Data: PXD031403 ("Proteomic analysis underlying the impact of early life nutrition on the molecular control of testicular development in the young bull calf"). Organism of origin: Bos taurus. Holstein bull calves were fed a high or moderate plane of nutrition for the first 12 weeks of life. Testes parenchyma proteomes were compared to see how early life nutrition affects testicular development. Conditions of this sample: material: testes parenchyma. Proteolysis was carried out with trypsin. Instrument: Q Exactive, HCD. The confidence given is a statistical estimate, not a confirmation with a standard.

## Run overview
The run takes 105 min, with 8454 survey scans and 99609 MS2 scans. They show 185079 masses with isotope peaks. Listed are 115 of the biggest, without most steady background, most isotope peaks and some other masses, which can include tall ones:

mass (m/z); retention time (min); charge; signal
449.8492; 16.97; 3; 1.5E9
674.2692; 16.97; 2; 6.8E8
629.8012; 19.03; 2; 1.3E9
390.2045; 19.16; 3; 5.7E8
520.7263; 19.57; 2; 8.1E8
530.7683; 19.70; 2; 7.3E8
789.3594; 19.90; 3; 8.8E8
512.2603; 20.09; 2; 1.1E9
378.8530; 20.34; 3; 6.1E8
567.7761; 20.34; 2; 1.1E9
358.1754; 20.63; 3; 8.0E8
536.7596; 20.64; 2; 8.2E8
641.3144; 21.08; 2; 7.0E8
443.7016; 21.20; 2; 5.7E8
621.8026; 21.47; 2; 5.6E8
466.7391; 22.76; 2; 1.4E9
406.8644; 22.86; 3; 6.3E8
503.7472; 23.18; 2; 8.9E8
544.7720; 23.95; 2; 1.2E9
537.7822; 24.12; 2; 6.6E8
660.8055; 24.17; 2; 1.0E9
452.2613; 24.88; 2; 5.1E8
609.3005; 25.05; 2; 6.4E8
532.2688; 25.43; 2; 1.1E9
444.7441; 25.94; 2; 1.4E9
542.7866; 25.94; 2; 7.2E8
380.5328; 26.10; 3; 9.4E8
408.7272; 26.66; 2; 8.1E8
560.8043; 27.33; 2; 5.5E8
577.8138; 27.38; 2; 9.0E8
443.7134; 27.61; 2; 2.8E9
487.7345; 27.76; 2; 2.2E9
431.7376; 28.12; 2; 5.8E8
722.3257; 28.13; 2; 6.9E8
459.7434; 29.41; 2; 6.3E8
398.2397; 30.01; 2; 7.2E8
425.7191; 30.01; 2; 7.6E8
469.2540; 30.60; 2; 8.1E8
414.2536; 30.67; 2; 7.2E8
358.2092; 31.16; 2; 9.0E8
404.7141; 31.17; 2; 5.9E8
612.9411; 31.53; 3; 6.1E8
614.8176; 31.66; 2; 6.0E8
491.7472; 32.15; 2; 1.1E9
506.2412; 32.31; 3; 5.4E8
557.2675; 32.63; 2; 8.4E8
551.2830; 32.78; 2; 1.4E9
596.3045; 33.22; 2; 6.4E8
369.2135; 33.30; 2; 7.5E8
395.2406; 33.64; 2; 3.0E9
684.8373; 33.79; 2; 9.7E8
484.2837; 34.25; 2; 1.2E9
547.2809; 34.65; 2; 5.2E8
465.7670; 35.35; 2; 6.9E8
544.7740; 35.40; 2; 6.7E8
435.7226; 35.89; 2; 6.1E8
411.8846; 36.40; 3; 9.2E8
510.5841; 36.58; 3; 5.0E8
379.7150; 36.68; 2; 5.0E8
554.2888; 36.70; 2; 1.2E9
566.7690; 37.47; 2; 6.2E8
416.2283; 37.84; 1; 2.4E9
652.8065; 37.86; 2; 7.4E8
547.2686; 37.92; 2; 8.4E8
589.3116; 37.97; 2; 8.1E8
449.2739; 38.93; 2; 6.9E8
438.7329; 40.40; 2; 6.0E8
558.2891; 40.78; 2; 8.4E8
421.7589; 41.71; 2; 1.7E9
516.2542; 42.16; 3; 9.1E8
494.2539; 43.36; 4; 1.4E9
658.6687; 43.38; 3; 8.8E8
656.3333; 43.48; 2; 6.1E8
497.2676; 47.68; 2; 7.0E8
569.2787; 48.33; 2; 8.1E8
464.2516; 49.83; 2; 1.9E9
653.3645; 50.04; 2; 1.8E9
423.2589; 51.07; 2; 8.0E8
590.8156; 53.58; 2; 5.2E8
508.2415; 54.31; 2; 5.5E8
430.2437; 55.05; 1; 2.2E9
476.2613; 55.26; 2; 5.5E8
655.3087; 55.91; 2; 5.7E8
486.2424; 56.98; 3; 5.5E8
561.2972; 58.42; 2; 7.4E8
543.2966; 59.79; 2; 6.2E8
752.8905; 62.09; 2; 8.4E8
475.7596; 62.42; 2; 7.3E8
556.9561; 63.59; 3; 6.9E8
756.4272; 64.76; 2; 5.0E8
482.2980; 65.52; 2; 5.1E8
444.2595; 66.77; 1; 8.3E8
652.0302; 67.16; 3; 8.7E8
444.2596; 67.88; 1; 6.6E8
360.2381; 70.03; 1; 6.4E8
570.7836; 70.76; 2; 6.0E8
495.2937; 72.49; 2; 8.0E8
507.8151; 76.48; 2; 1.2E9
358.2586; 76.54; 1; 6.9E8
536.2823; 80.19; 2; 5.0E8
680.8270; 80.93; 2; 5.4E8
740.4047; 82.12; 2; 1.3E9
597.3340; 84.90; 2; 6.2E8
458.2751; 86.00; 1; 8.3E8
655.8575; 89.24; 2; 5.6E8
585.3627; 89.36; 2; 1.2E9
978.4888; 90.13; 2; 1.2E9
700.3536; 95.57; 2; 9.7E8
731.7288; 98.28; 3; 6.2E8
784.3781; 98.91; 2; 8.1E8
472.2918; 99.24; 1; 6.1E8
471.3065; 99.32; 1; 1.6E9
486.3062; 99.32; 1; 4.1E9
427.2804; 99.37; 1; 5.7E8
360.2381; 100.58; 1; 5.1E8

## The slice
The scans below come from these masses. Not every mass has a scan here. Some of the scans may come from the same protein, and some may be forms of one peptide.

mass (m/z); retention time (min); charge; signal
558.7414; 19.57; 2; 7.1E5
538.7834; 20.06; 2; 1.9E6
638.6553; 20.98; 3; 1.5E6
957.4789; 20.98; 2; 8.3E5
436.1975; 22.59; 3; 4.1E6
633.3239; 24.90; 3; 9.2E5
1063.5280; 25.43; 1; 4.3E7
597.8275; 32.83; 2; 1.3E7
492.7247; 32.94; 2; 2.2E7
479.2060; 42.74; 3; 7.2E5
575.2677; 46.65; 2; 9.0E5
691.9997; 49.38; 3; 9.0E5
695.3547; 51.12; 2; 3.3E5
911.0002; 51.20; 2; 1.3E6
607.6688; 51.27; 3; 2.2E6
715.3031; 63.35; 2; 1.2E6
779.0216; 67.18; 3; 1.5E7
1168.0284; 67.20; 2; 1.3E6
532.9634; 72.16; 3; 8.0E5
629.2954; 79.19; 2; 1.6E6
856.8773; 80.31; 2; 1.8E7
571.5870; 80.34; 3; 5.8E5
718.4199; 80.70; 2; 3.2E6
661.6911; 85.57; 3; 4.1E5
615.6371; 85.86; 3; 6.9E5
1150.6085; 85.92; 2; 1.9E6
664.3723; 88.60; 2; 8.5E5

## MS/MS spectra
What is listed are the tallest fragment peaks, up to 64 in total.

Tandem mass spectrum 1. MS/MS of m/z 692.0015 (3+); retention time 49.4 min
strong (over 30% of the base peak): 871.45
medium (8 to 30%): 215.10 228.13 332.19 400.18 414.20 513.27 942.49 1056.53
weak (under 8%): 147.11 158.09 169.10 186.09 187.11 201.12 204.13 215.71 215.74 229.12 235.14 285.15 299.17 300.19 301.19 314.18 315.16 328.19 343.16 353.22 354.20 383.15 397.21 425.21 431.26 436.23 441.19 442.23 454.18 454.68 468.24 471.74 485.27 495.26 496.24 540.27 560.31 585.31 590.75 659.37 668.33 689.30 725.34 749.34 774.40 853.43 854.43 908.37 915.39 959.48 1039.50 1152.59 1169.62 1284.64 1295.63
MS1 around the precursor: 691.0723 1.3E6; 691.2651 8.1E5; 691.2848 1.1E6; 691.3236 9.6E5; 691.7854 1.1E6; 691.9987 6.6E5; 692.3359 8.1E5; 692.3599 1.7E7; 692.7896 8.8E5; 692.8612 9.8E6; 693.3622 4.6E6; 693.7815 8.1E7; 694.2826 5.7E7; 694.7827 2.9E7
Candidates: {"HGGPGGPEPELSPITEGSEAR": "60%", "LTDEDFSPFGSRGGLFSGGK": "10%"}
More than one sequence is compatible with the scan.
Annotation (top candidate): 959.48 [y9]; 689.30 [b8]; 749.34 [y7]; 915.39 [b10]; 158.09 [y1-NH3]
Likely co-fragmented peptide: VDINAPDVEVQGK (2+), giving 147.11 [y1]; 204.13 [y2]; 215.10 [b2]; 328.19 [b3]; 332.19 [y3]; 431.26 [y4]; 513.27 [b5]; 560.31 [y5]; 659.37 [y6]; 725.34 [b7]; 774.40 [y7]; 871.45 [y8]; 942.49 [y9]; 1056.53 [y10]; 1169.62 [y11]; 1284.64 [y12]

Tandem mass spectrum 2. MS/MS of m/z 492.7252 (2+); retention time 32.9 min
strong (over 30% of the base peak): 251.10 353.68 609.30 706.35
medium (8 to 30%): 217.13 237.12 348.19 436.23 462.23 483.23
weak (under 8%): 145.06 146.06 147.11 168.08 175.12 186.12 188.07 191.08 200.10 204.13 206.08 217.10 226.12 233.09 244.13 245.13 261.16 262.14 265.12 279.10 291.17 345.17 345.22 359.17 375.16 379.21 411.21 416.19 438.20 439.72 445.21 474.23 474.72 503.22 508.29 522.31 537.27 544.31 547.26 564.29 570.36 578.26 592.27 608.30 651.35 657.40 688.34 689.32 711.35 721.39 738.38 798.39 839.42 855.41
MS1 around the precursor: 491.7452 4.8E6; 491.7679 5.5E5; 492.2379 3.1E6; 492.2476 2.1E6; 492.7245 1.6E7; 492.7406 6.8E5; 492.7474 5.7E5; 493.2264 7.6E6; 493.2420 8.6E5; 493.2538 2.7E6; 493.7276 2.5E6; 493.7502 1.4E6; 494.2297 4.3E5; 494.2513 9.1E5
Candidates: {"DYPFNGSGK": "99%"}
Annotation: 251.10 [a2]; 706.35 [y7]; 353.68 [y7²⁺]; 609.30 [y6]; 462.23 [y5]; 217.13 [internal-PF-CO]; 348.19 [y4]; 245.13 [internal-PF]; 688.34 [y7-H2O]; 279.10 [b2]; 147.11 [y1]; 689.32 [y7-NH3]; 204.13 [y2]; 445.21 [y5-NH3]; 359.17 [internal-PFN]; 503.22 [internal-PFNGS]; 291.17 [y3]; 345.17 [y7-NH3²⁺]; 592.27 [y6-NH3]; 145.06 [internal-GS]; 186.12 [y2-H2O]; 416.19 [internal-PFNG]
Likely co-fragmented peptide: TYLAVGSM[Oxidation]K (2+), giving 265.12 [b2]; 438.20 [y4]; 537.27 [y5]; 608.30 [y6]; 721.39 [y7]

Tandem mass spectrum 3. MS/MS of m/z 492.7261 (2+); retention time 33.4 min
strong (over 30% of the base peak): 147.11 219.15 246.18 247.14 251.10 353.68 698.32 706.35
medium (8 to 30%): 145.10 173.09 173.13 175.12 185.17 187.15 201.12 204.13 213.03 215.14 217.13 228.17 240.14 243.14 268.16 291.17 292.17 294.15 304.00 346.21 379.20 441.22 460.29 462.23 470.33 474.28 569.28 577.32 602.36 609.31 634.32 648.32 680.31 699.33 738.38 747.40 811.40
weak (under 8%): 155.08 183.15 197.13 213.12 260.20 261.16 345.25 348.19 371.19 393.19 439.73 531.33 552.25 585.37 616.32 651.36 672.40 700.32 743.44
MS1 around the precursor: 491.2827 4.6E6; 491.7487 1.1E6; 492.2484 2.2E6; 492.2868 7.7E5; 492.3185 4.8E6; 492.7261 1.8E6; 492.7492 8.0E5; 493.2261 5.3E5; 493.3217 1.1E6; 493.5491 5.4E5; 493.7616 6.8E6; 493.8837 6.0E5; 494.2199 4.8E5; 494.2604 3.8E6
Same precursor as scan 2. Shared peaks include that scan's y1, y2, y3, y4, y5, y6, y7 and y7²⁺.
Candidates: {"DYPFNGSGK": "99%"}
Annotation: 251.10 [a2]; 706.35 [y7]; 147.11 [y1]; 353.68 [y7²⁺]; 609.31 [y6]; 462.23 [y5]; 291.17 [y3]; 204.13 [y2]; 348.19 [y4]

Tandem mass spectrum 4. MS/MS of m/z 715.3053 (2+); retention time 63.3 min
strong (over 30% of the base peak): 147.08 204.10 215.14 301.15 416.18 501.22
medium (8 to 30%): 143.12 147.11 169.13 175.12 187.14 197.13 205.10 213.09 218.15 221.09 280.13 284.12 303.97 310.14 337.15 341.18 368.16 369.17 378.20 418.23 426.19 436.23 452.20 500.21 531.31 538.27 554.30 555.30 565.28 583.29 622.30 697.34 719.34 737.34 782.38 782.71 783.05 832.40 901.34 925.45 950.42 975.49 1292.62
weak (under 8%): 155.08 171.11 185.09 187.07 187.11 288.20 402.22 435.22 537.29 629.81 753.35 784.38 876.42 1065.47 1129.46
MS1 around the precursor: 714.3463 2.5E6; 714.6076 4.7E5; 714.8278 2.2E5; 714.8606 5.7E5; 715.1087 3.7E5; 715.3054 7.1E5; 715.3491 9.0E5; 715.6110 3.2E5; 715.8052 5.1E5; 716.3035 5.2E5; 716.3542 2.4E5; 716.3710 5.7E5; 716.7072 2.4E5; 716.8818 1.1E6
Candidates: {"M[Oxidation]FGSSM[Oxidation]DLIDPGQ": "90%"}
Annotation: 301.15 [y3]; 147.08 [y1]; 416.18 [y4]; 204.10 [y2]; 950.42 [b9-CH4SO]; 284.12 [y3-NH3]; 901.34 [b8]; 1129.46 [b10]; 187.07 [y2-NH3]

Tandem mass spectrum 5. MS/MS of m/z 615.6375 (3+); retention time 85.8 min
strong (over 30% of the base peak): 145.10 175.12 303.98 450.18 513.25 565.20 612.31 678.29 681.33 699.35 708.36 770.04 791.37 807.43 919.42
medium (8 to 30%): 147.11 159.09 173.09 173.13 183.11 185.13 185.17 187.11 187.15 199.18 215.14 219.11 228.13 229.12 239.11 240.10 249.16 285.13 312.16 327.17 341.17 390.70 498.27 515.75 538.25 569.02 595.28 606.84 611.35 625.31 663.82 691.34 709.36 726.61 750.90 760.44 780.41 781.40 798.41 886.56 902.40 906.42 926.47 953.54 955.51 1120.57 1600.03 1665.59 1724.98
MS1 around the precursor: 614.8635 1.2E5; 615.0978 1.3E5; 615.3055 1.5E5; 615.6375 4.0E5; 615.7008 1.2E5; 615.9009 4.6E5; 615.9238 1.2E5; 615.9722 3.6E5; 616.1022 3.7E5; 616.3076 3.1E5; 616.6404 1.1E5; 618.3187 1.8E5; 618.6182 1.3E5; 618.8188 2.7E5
Candidates: {"HFVEVSVQQLLDC[Carbamidomethyl]DR": "99%"}
Annotation: 678.29 [y5]; 681.33 [b6-H2O]; 565.20 [y4]; 791.37 [y6]; 699.35 [b6]; 175.12 [y1]; 450.18 [y3]; 612.31 [b5]; 513.25 [b4]; 780.41 [b7-H2O]; 926.47 [b8]; 902.40 [y7-NH3]; 285.13 [b2]; 341.17 [b6-H2O²⁺]; 798.41 [b7]; 390.70 [b7-H2O²⁺]

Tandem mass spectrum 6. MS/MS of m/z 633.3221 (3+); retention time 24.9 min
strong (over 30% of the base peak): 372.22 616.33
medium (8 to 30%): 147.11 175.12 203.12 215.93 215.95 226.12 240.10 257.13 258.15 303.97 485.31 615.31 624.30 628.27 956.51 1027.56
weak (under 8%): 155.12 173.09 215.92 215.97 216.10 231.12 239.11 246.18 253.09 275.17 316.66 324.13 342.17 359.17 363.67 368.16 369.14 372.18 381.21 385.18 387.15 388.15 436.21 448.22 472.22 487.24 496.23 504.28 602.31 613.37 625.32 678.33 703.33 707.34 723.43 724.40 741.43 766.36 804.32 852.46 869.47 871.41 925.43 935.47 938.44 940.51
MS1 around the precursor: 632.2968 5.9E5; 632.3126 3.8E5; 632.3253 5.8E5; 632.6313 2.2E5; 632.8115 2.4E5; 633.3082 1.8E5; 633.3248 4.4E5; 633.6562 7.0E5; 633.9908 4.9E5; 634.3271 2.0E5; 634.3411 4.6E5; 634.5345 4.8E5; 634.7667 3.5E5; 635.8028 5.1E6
Candidates: {"VMQQQQQASQQQLPQK": "99%"}
Annotation: 372.22 [y3]; 203.12 [a2]; 956.51 [y8]; 258.15 [y2-NH3]; 147.11 [y1]; 485.31 [y4]; 1027.56 [y9]; 275.17 [y2]; 741.43 [y6]; 359.17 [b3]; 724.40 [y6-NH3]; 231.12 [b2]; 487.24 [b4]; 613.37 [y5]; 869.47 [y7]; 385.18 [internal-QQQ]; 871.41 [b7]; 925.43 [b8-NH3]; 852.46 [y7-NH3]; 472.22 [internal-SQQQ]

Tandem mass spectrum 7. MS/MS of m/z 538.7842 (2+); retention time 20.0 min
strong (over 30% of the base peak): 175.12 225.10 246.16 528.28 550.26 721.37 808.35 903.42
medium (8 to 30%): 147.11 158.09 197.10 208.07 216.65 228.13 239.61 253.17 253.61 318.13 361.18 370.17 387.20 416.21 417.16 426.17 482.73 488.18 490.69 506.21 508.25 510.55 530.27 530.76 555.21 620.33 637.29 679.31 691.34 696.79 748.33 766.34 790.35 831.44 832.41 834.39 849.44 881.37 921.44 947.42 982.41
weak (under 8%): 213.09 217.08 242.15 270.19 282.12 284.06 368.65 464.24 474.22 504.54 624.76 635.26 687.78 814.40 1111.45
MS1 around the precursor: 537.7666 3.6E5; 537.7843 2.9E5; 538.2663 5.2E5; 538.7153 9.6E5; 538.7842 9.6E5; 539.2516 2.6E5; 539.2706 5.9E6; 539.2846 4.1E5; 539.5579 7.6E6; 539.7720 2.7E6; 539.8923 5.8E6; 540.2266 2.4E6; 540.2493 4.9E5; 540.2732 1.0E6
Candidates: {"GAVQTGVDTTK": "90%"}
Annotation: 721.37 [y7]; 832.41 [y8-NH3]; 620.33 [y6]; 228.13 [b3]; 831.44 [y8-H2O]; 530.27 [precursor-NH3²⁺]; 849.44 [y8]; 416.21 [y8-H2O²⁺]; 147.11 [y1]; 361.18 [y7²⁺]; 464.24 [y4]

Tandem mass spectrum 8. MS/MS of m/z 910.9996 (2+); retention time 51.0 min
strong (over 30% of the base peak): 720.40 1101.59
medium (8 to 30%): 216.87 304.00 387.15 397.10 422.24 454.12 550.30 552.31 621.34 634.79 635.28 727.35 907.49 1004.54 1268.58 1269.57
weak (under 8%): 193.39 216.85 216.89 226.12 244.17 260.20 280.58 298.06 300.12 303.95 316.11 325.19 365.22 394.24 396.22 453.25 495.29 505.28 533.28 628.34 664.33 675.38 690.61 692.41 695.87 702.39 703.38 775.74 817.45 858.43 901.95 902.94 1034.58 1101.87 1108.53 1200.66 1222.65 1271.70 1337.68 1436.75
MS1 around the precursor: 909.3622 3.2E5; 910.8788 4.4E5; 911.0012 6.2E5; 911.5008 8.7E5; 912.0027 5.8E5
Candidates: {"PAGPVQAVPPPPPAATEPK": "90%"}
Annotation: 1101.59 [y11]; 720.40 [b8]; 621.34 [b7]; 907.49 [y9]; 422.24 [b5]; 550.30 [b6]; 1004.54 [y10]; 692.41 [a8]; 244.17 [y2]; 394.24 [a5]; 1200.66 [y12]; 703.38 [b8-NH3]; 325.19 [internal-PVQ]; 365.22 [internal-AVPP]; 1271.70 [y13]; 533.28 [b6-NH3]; 817.45 [b9]; 495.29 [internal-PVQAV]; 226.12 [b3]; 702.39 [b8-H2O]; 396.22 [internal-PVQA]

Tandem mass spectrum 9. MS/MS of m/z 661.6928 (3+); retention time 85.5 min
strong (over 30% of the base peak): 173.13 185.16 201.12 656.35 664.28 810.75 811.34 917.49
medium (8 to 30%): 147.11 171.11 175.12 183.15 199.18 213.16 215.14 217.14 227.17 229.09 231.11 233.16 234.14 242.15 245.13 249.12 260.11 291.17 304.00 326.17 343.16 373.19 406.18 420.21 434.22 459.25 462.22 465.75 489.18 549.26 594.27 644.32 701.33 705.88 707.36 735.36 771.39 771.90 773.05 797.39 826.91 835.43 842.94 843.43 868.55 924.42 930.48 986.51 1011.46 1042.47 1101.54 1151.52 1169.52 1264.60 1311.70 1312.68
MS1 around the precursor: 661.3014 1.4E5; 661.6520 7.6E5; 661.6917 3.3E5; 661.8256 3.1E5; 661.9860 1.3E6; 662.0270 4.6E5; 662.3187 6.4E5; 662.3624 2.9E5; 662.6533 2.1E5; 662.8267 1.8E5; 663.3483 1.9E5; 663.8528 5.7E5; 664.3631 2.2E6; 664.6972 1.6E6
Candidates: {"SLLQMVPLDEGASERPLK": "90%"}
Annotation: 656.35 [y12²⁺]; 173.13 [a2]; 201.12 [b2]; 1311.70 [y12]; 771.90 [y14²⁺ isotope]; 705.88 [y13²⁺]; 147.11 [y1]; 771.39 [y14²⁺]; 373.19 [internal-LQM]; 986.51 [y9]; 826.91 [y15-NH3²⁺]; 835.43 [y15²⁺]; 1101.54 [y10]; 326.17 [internal-PLD]

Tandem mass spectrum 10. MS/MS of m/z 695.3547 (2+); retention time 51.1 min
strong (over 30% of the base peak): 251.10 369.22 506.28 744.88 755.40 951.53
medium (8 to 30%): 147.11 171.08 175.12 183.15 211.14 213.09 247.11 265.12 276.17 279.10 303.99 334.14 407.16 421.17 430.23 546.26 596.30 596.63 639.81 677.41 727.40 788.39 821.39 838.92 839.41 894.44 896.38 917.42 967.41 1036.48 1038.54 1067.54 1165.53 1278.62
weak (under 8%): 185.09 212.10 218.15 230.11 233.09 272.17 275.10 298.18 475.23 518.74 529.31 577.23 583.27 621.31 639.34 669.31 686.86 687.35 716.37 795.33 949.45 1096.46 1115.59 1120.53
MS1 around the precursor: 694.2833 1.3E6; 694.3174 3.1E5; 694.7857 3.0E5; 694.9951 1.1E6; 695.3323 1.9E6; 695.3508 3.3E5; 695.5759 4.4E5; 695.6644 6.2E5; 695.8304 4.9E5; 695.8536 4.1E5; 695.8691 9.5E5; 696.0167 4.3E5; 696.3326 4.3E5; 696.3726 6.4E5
Candidates: {"YSTSPVPEPLGSR": "99%"}
Annotation: 251.10 [b2]; 755.40 [y7]; 951.53 [y9]; 175.12 [y1]; 1038.54 [y10]; 421.17 [b4-H2O]; 334.14 [b3-H2O]; 529.31 [y5]; 233.09 [b2-H2O]
Likely co-fragmented peptide: DYQTSPLLESQAEDHPPR (3+), giving 272.17 [y2]; 279.10 [b2]; 369.22 [y3]; 407.16 [b3]; 506.28 [y4]; 621.31 [y5]; 821.39 [y7]; 1036.48 [y9]; 1165.53 [y10]

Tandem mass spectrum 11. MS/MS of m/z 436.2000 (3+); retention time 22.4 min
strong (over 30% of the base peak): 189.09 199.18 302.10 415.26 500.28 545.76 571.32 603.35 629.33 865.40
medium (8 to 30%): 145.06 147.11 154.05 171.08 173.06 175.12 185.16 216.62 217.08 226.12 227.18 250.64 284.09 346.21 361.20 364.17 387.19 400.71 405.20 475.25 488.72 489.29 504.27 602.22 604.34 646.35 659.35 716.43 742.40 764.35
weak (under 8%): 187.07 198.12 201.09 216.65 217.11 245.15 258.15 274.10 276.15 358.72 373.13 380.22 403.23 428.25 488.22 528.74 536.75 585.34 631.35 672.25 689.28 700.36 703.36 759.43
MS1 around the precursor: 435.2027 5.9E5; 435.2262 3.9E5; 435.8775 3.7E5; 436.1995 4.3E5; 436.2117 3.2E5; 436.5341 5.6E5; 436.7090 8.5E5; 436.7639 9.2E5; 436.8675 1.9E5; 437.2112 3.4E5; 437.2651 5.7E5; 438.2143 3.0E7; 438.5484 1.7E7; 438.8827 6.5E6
Candidates: {"SEPQTC[Carbamidomethyl]DWRK": "98%"}
Annotation: 189.09 [a2]; 545.76 [y8²⁺]; 865.40 [y6]; 489.29 [y3]; 217.08 [b2]; 364.17 [y8³⁺]; 488.72 [y7-NH3²⁺]; 147.11 [y1]; 602.22 [internal-PQTC[Carbamidomethyl]D]; 764.35 [y5]; 536.75 [y8-H2O²⁺]; 245.15 [y3²⁺]

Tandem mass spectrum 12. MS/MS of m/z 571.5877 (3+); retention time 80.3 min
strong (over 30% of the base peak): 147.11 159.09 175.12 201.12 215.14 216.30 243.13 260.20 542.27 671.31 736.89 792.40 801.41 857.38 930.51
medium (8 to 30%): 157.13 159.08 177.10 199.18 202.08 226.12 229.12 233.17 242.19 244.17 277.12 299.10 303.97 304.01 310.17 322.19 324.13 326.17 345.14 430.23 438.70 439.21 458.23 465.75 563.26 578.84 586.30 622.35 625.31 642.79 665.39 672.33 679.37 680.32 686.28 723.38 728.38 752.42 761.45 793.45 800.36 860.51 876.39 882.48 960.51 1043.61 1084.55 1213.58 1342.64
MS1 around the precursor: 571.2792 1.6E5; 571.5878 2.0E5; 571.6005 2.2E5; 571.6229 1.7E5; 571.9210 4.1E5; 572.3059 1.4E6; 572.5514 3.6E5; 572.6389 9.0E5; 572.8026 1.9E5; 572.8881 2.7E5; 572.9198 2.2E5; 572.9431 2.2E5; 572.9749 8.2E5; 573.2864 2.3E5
Candidates: {"NSWGPQWGEEGYFR": "99%"}
Annotation: 159.09 [Imm-W]; 857.38 [y7]; 542.27 [y4]; 175.12 [y1]; 671.31 [y5]; 322.19 [y2]; 800.36 [y6]; 202.08 [b2]

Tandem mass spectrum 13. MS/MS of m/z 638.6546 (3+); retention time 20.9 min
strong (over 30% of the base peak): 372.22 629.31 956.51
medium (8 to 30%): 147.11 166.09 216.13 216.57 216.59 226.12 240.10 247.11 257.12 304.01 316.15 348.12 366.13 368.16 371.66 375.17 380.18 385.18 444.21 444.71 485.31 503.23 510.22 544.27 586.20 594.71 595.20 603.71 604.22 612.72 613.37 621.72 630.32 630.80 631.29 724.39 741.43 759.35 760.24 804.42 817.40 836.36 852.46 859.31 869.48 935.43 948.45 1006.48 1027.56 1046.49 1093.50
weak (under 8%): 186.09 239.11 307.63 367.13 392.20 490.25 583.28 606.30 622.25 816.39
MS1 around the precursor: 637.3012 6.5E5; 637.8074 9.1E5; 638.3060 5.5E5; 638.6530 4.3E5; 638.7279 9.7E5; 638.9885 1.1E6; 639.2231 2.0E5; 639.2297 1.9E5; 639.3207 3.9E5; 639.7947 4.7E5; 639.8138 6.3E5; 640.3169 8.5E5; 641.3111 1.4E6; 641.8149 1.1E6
Relative to scan 6, this peptide measures about 16.00 Da heavier. The peaks in common include scan 6's y1, y3, y4, y5, y6, y7, y8 and y9. Shifted by that mass: scan 6's b2 to 247.11, b3 to 375.17, b4 to 503.23.
Candidates: {"VM[Oxidation]QQQQQASQQQLPQK": "99%"}
Annotation: 372.22 [y3]; 956.51 [y8]; 1027.56 [y9]; 631.29 [b5]; 485.31 [y4]; 503.23 [b4]; 741.43 [y6]; 247.11 [b2]; 147.11 [y1]; 375.17 [b3]; 869.48 [y7]; 613.37 [y5]; 759.35 [b6]; 852.46 [y7-NH3]; 724.39 [y6-NH3]; 385.18 [internal-QQQ]

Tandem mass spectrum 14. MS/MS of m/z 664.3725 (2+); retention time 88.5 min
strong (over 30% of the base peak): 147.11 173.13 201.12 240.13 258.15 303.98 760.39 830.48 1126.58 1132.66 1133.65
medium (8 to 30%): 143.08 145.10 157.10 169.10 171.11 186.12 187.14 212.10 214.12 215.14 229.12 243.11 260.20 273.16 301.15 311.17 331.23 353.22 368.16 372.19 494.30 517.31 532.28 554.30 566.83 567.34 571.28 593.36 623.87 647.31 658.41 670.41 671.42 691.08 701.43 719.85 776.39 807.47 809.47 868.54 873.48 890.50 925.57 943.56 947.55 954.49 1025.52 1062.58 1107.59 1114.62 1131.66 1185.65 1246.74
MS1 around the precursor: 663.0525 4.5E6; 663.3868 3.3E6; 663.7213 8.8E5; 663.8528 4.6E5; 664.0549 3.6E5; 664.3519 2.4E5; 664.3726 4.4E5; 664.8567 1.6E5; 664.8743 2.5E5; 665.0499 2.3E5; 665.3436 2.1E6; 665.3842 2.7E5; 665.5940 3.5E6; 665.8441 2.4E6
Candidates: {"AAAGNIEALWAIK": "99%"}
Annotation: 830.48 [y7]; 147.11 [y1]; 214.12 [b3]; 143.08 [b2]; 701.43 [y6]; 1114.62 [y10]; 368.16 [b5-NH3]; 331.23 [y3]; 943.56 [y8]; 260.20 [y2]; 186.12 [a3]; 243.11 [internal-AGN]; 517.31 [y4]; 1185.65 [y11]

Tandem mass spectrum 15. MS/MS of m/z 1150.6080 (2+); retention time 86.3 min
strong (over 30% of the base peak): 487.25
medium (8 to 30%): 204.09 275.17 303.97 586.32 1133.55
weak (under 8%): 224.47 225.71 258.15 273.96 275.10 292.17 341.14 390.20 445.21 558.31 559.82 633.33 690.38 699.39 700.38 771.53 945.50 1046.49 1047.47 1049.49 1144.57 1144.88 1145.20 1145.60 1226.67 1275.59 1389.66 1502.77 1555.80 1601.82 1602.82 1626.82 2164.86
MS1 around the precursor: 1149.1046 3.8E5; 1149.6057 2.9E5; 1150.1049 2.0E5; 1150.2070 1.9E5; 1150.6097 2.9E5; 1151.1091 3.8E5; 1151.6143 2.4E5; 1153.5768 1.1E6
Candidates: {"FVSEVLAAQEAQSQLLVPDQK": "90%"}
Annotation: 487.25 [y4]; 586.32 [y5]; 275.17 [y2]; 699.39 [y6]; 1602.82 [b15 isotope]; 258.15 [y2-NH3]; 341.14 [internal-PDQ]; 1226.67 [y11]; 1145.60 [b11]; 1601.82 [b15]; 945.50 [b9]; 445.21 [b4-H2O]; 390.20 [y3]

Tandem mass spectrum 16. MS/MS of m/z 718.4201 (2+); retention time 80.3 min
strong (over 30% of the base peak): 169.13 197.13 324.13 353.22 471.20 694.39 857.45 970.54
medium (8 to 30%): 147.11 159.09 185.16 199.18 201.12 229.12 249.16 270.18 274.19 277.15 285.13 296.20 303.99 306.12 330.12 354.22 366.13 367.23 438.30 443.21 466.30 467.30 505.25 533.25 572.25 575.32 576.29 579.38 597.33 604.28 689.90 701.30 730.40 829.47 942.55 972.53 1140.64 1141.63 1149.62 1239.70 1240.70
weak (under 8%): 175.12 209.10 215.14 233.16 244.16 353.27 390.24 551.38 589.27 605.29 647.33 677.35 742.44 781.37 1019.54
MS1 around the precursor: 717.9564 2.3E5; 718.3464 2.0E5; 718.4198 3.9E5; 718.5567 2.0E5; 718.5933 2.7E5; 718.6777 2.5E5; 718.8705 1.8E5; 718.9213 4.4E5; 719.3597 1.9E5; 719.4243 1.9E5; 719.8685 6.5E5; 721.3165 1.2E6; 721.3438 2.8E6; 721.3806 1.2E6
Candidates: {"PVVGIIYPPPEVR": "99%"}
Annotation: 694.39 [y6]; 857.45 [y7]; 970.54 [y8]; 197.13 [b2]; 353.22 [b4]; 169.13 [a2]; 1140.64 [y10]; 466.30 [b5]; 201.12 [internal-EV-CO]; 277.15 [internal-IY]; 296.20 [b3]; 1240.70 [y11 isotope]; 579.38 [b6]; 1239.70 [y11]; 274.19 [y2]; 229.12 [internal-EV]; 249.16 [internal-IY-CO]; 270.18 [internal-VGI]; 597.33 [y5]; 742.44 [b7]; 390.24 [internal-IIY]; 175.12 [y1]

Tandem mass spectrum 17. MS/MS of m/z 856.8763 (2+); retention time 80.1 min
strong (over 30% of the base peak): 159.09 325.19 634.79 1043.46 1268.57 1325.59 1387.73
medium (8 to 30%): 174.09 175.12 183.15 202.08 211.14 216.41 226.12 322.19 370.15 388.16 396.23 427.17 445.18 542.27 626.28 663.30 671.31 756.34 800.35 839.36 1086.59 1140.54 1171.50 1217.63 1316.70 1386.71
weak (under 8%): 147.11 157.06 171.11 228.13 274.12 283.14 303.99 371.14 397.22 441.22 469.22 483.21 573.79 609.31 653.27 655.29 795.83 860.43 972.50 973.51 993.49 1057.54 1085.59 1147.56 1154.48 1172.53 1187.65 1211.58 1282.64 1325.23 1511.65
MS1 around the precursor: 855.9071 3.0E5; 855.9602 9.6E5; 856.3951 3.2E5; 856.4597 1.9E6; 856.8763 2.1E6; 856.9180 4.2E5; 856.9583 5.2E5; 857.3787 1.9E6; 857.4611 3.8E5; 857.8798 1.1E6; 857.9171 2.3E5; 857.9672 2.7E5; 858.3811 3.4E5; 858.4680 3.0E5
Same neutral mass as scan 12, in a different charge state and at about the same time. Recurring here: that scan's b2, y1, y2, y4, y5 and y6.
Candidates: {"NSWGPQWGEEGYFR": "99%"}
Annotation: 1325.59 [y11]; 159.09 [Imm-W]; 1268.57 [y10]; 1043.46 [y8]; 634.79 [y10²⁺]; 388.16 [b3]; 542.27 [y4]; 663.30 [y11²⁺]; 671.31 [y5]; 226.12 [internal-PQ]; 202.08 [b2]; 427.17 [b4-H2O]; 370.15 [b3-H2O]; 756.34 [y12²⁺]; 322.19 [y2]; 800.35 [y6]; 175.12 [y1]; 626.28 [y10-NH3²⁺]; 445.18 [b4]; 174.09 [a2]; 283.14 [internal-GPQ]; 469.22 [internal-WGPQ]; 1154.48 [y9-NH3]; 274.12 [internal-SW]; 653.27 [b6-NH3]; 371.14 [b3-NH3]

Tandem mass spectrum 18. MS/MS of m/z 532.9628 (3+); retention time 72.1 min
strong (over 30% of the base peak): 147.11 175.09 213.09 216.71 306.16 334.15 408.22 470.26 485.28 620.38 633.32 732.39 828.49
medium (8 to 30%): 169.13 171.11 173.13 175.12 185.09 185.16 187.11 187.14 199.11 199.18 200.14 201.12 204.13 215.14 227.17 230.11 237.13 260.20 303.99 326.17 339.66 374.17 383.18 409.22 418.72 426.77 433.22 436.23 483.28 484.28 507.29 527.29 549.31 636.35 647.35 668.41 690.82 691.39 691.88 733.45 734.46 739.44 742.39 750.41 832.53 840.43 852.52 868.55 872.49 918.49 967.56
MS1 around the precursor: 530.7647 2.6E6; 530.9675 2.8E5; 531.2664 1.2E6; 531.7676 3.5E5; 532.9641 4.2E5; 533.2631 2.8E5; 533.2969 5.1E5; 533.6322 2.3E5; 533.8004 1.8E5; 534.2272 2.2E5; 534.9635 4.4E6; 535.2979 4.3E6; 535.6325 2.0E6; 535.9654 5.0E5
Candidates: {"PTQVDHSVLLVGFGK": "99%"}
Annotation: 147.11 [y1]; 408.22 [y4]; 620.38 [y6]; 171.11 [a2]; 383.18 [b7²⁺]; 750.41 [y14²⁺]; 507.29 [y5]; 204.13 [y2]; 339.66 [b6²⁺]; 187.11 [y2-NH3]; 374.17 [b7-H2O²⁺]; 527.29 [precursor-NH3³⁺]; 832.53 [y8]; 199.11 [b2]

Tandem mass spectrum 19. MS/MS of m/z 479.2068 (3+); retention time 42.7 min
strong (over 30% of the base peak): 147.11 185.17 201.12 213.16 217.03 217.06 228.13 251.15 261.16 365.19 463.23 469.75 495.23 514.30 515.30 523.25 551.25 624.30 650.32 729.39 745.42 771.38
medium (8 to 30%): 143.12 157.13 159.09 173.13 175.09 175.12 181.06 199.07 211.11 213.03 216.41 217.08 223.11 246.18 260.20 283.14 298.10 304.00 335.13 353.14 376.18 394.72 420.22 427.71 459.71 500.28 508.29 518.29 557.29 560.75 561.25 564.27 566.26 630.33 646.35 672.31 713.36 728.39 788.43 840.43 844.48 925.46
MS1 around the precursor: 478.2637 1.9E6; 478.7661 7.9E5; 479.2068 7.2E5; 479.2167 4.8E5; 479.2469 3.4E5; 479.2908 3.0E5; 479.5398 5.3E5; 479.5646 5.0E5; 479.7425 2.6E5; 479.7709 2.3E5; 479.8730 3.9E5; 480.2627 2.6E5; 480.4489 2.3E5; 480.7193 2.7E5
Candidates: {"EDAMAM[Oxidation]VDHC[Carbamidomethyl]LK": "98%"}
Annotation: 495.23 [y8²⁺]; 147.11 [y1]; 463.23 [y8-CH4SO²⁺]; 771.38 [y6]; 420.22 [y3]; 459.71 [y7²⁺]; 672.31 [y5]; 557.29 [y4]; 298.10 [b3-H2O]; 427.71 [y7-CH4SO²⁺]; 217.08 [a2]; 260.20 [y2]; 560.75 [y9²⁺]

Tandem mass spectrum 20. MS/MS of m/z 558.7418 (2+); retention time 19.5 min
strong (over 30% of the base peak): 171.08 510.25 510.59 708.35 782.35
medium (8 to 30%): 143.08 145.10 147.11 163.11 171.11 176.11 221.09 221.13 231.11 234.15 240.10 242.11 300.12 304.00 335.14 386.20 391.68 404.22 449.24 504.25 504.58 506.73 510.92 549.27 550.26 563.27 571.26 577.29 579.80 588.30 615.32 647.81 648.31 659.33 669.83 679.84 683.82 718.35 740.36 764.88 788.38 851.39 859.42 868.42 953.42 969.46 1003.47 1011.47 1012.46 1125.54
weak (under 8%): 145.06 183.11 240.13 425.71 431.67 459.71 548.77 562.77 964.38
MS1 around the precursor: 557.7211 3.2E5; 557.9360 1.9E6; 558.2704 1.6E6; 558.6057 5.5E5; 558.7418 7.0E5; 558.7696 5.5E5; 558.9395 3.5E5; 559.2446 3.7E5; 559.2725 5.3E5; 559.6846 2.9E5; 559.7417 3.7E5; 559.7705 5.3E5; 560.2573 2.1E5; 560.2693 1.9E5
Candidates: {"YGNPNYGGM[Oxidation]K": "90%"}
Annotation: 782.35 [y7]; 718.35 [y7-CH4SO]; 221.09 [b2]; 391.68 [y7²⁺]; 147.11 [y1]; 335.14 [b3]; 571.26 [y5]; 953.42 [y9]
Likely co-fragmented peptide: FTQYQNTSK (2+), giving 234.15 [y2]; 449.24 [y4]; 577.29 [y5]; 740.36 [y6]; 868.42 [y7]; 969.46 [y8]

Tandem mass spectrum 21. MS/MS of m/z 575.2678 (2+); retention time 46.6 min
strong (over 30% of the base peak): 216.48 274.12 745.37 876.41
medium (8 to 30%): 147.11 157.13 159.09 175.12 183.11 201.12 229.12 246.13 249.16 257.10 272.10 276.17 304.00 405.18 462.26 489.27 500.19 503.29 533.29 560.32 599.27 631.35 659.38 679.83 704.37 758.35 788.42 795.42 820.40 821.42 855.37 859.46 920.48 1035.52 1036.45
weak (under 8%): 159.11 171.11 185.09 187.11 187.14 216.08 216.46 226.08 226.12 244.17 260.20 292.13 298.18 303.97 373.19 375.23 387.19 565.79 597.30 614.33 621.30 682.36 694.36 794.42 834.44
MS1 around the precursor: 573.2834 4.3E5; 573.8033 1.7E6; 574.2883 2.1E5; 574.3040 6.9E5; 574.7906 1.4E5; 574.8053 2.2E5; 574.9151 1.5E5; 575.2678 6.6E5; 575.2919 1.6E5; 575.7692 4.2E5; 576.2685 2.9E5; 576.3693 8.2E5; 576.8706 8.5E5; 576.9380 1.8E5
Candidates: {"LC[Carbamidomethyl]MPDASEVK": "99%"}
Annotation: 745.37 [y7]; 274.12 [b2]; 876.41 [y8]; 147.11 [y1]; 533.29 [y5]; 246.13 [a2]; 500.19 [internal-PDASE]; 462.26 [y4]; 1036.45 [y9]; 373.19 [y7²⁺]; 375.23 [y3]; 387.19 [internal-ASEV]

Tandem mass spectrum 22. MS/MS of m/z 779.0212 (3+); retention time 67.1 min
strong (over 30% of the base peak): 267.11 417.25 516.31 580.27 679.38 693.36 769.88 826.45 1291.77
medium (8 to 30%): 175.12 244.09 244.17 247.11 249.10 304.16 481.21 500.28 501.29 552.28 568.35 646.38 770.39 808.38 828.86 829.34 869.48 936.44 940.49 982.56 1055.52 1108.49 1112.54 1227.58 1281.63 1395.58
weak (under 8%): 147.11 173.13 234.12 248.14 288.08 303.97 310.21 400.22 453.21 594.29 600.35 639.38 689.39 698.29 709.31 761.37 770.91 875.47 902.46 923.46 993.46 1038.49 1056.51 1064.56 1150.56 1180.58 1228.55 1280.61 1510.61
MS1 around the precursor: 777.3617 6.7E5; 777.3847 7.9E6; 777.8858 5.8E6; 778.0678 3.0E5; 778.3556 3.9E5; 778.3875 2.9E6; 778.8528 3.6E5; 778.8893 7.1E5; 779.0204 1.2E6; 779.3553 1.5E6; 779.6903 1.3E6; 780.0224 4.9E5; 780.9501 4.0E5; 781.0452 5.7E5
Candidates: {"VDEHVIDQGDDGDNFYVIER": "99%"}
Annotation: 679.38 [y5]; 516.31 [y4]; 417.25 [y3]; 826.45 [y6]; 267.11 [internal-EH]; 580.27 [b5]; 693.36 [b6]; 175.12 [y1]; 940.49 [y7]; 808.38 [b7]; 304.16 [y2]; 249.10 [internal-EH-H2O]; 481.21 [b4]; 1112.54 [y9]; 936.44 [b8]; 1055.52 [y8]; 1227.58 [y10]; 1108.49 [b10]; 552.28 [a5]; 1395.58 [b13]; 244.09 [internal-DQ]; 993.46 [b9]; 288.08 [internal-GDD]; 453.21 [a4]; 923.46 [y7-NH3]; 1038.49 [y8-NH3]; 698.29 [b13²⁺]; 400.22 [y3-NH3]

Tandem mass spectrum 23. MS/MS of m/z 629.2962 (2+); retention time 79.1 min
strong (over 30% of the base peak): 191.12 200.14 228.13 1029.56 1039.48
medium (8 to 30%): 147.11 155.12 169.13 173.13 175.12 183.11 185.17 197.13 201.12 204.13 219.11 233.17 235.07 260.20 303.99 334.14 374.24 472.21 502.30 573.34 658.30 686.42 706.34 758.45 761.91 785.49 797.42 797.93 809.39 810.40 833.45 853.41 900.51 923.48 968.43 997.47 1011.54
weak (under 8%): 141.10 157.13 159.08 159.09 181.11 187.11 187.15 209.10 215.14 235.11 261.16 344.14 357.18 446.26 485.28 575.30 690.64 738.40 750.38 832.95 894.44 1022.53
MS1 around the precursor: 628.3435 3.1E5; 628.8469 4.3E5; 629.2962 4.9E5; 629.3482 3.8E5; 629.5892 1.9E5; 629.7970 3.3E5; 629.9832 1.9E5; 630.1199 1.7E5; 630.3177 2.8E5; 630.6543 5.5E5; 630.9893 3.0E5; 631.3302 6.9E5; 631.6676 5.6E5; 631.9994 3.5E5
Candidates: {"AFADFMEGEIK": "99%"}
Annotation: 191.12 [a2]; 1039.48 [y9]; 219.11 [b2]; 968.43 [y8]; 147.11 [y1]; 853.41 [y7]; 334.14 [internal-FAD]; 706.34 [y6]; 260.20 [y2]; 575.30 [y5]; 446.26 [y4]
Likely co-fragmented peptide: NIEDVIAQGIGK (2+), giving 204.13 [y2]; 228.13 [b2]; 357.18 [b3]; 374.24 [y4]; 472.21 [b4]; 502.30 [y5]; 573.34 [y6]; 686.42 [y7]; 785.49 [y8]; 900.51 [y9]; 1029.56 [y10]

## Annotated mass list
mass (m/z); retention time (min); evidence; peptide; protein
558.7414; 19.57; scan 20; YGNPNYGGM[Oxidation]K; NCBP3
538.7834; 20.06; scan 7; GAVQTGVDTTK; PLIN4
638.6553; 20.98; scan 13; VM[Oxidation]QQQQQASQQQLPQK; SF3A1
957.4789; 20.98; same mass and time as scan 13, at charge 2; VM[Oxidation]QQQQQASQQQLPQK; SF3A1
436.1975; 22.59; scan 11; SEPQTC[Carbamidomethyl]DWRK; CTSW
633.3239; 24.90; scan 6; VMQQQQQASQQQLPQK; SF3A1
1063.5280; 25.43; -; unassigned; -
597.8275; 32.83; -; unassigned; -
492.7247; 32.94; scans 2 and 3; DYPFNGSGK; CTSW
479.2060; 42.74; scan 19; EDAMAM[Oxidation]VDHC[Carbamidomethyl]LK; MATR3
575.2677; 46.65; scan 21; LC[Carbamidomethyl]MPDASEVK; OCRL
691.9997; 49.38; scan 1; HGGPGGPEPELSPITEGSEAR (uncertain); PPP1R13L, if the peptide is right
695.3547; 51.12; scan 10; YSTSPVPEPLGSR; PPP1R13L
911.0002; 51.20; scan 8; PAGPVQAVPPPPPAATEPK; SF3A1
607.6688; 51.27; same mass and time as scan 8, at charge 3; PAGPVQAVPPPPPAATEPK; SF3A1
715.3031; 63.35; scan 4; M[Oxidation]FGSSM[Oxidation]DLIDPGQ; PRKAR2A
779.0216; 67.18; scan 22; VDEHVIDQGDDGDNFYVIER; PRKAR2A
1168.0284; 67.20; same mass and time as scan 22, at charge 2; VDEHVIDQGDDGDNFYVIER; PRKAR2A
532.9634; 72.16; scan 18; PTQVDHSVLLVGFGK; CTSW
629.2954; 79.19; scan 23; AFADFMEGEIK; OCRL
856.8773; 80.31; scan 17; NSWGPQWGEEGYFR; CTSW
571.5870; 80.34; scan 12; NSWGPQWGEEGYFR; CTSW
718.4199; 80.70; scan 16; PVVGIIYPPPEVR; SF3A1
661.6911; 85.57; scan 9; SLLQMVPLDEGASERPLK; OCRL
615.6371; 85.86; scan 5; HFVEVSVQQLLDC[Carbamidomethyl]DR; CTSW
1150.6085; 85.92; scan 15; FVSEVLAAQEAQSQLLVPDQK; OCRL
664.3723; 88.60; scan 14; AAAGNIEALWAIK; CTSW

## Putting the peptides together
- Scans 2, 3, 5, 11, 12, 14, 17 and 18: 6 peptides of Cathepsin W (CTSW, F1MHV4). These scans cover residues 126-135, 155-167, 170-184, 212-220, 284-298 and 329-342 of its 374 residues.
- Scans 4 and 22: 2 peptides of cAMP-dependent protein kinase type II-alpha regulatory subunit (PRKAR2A, P00515). These scans cover residues 159-178 and 389-401 of its 401 residues.
- Scans 6, 8, 13 and 16: 3 peptides of Splicing factor 3A subunit 1 (SF3A1, A2VDN6). These scans cover residues 2-20, 38-50 and 116-131 of its 793 residues.
- Scans 9, 15, 21 and 23: 4 peptides of Inositol polyphosphate 5-phosphatase OCRL (OCRL, A0A3Q1N3L2). These scans cover residues 104-124, 390-399, 425-435 and 679-696 of its 864 residues.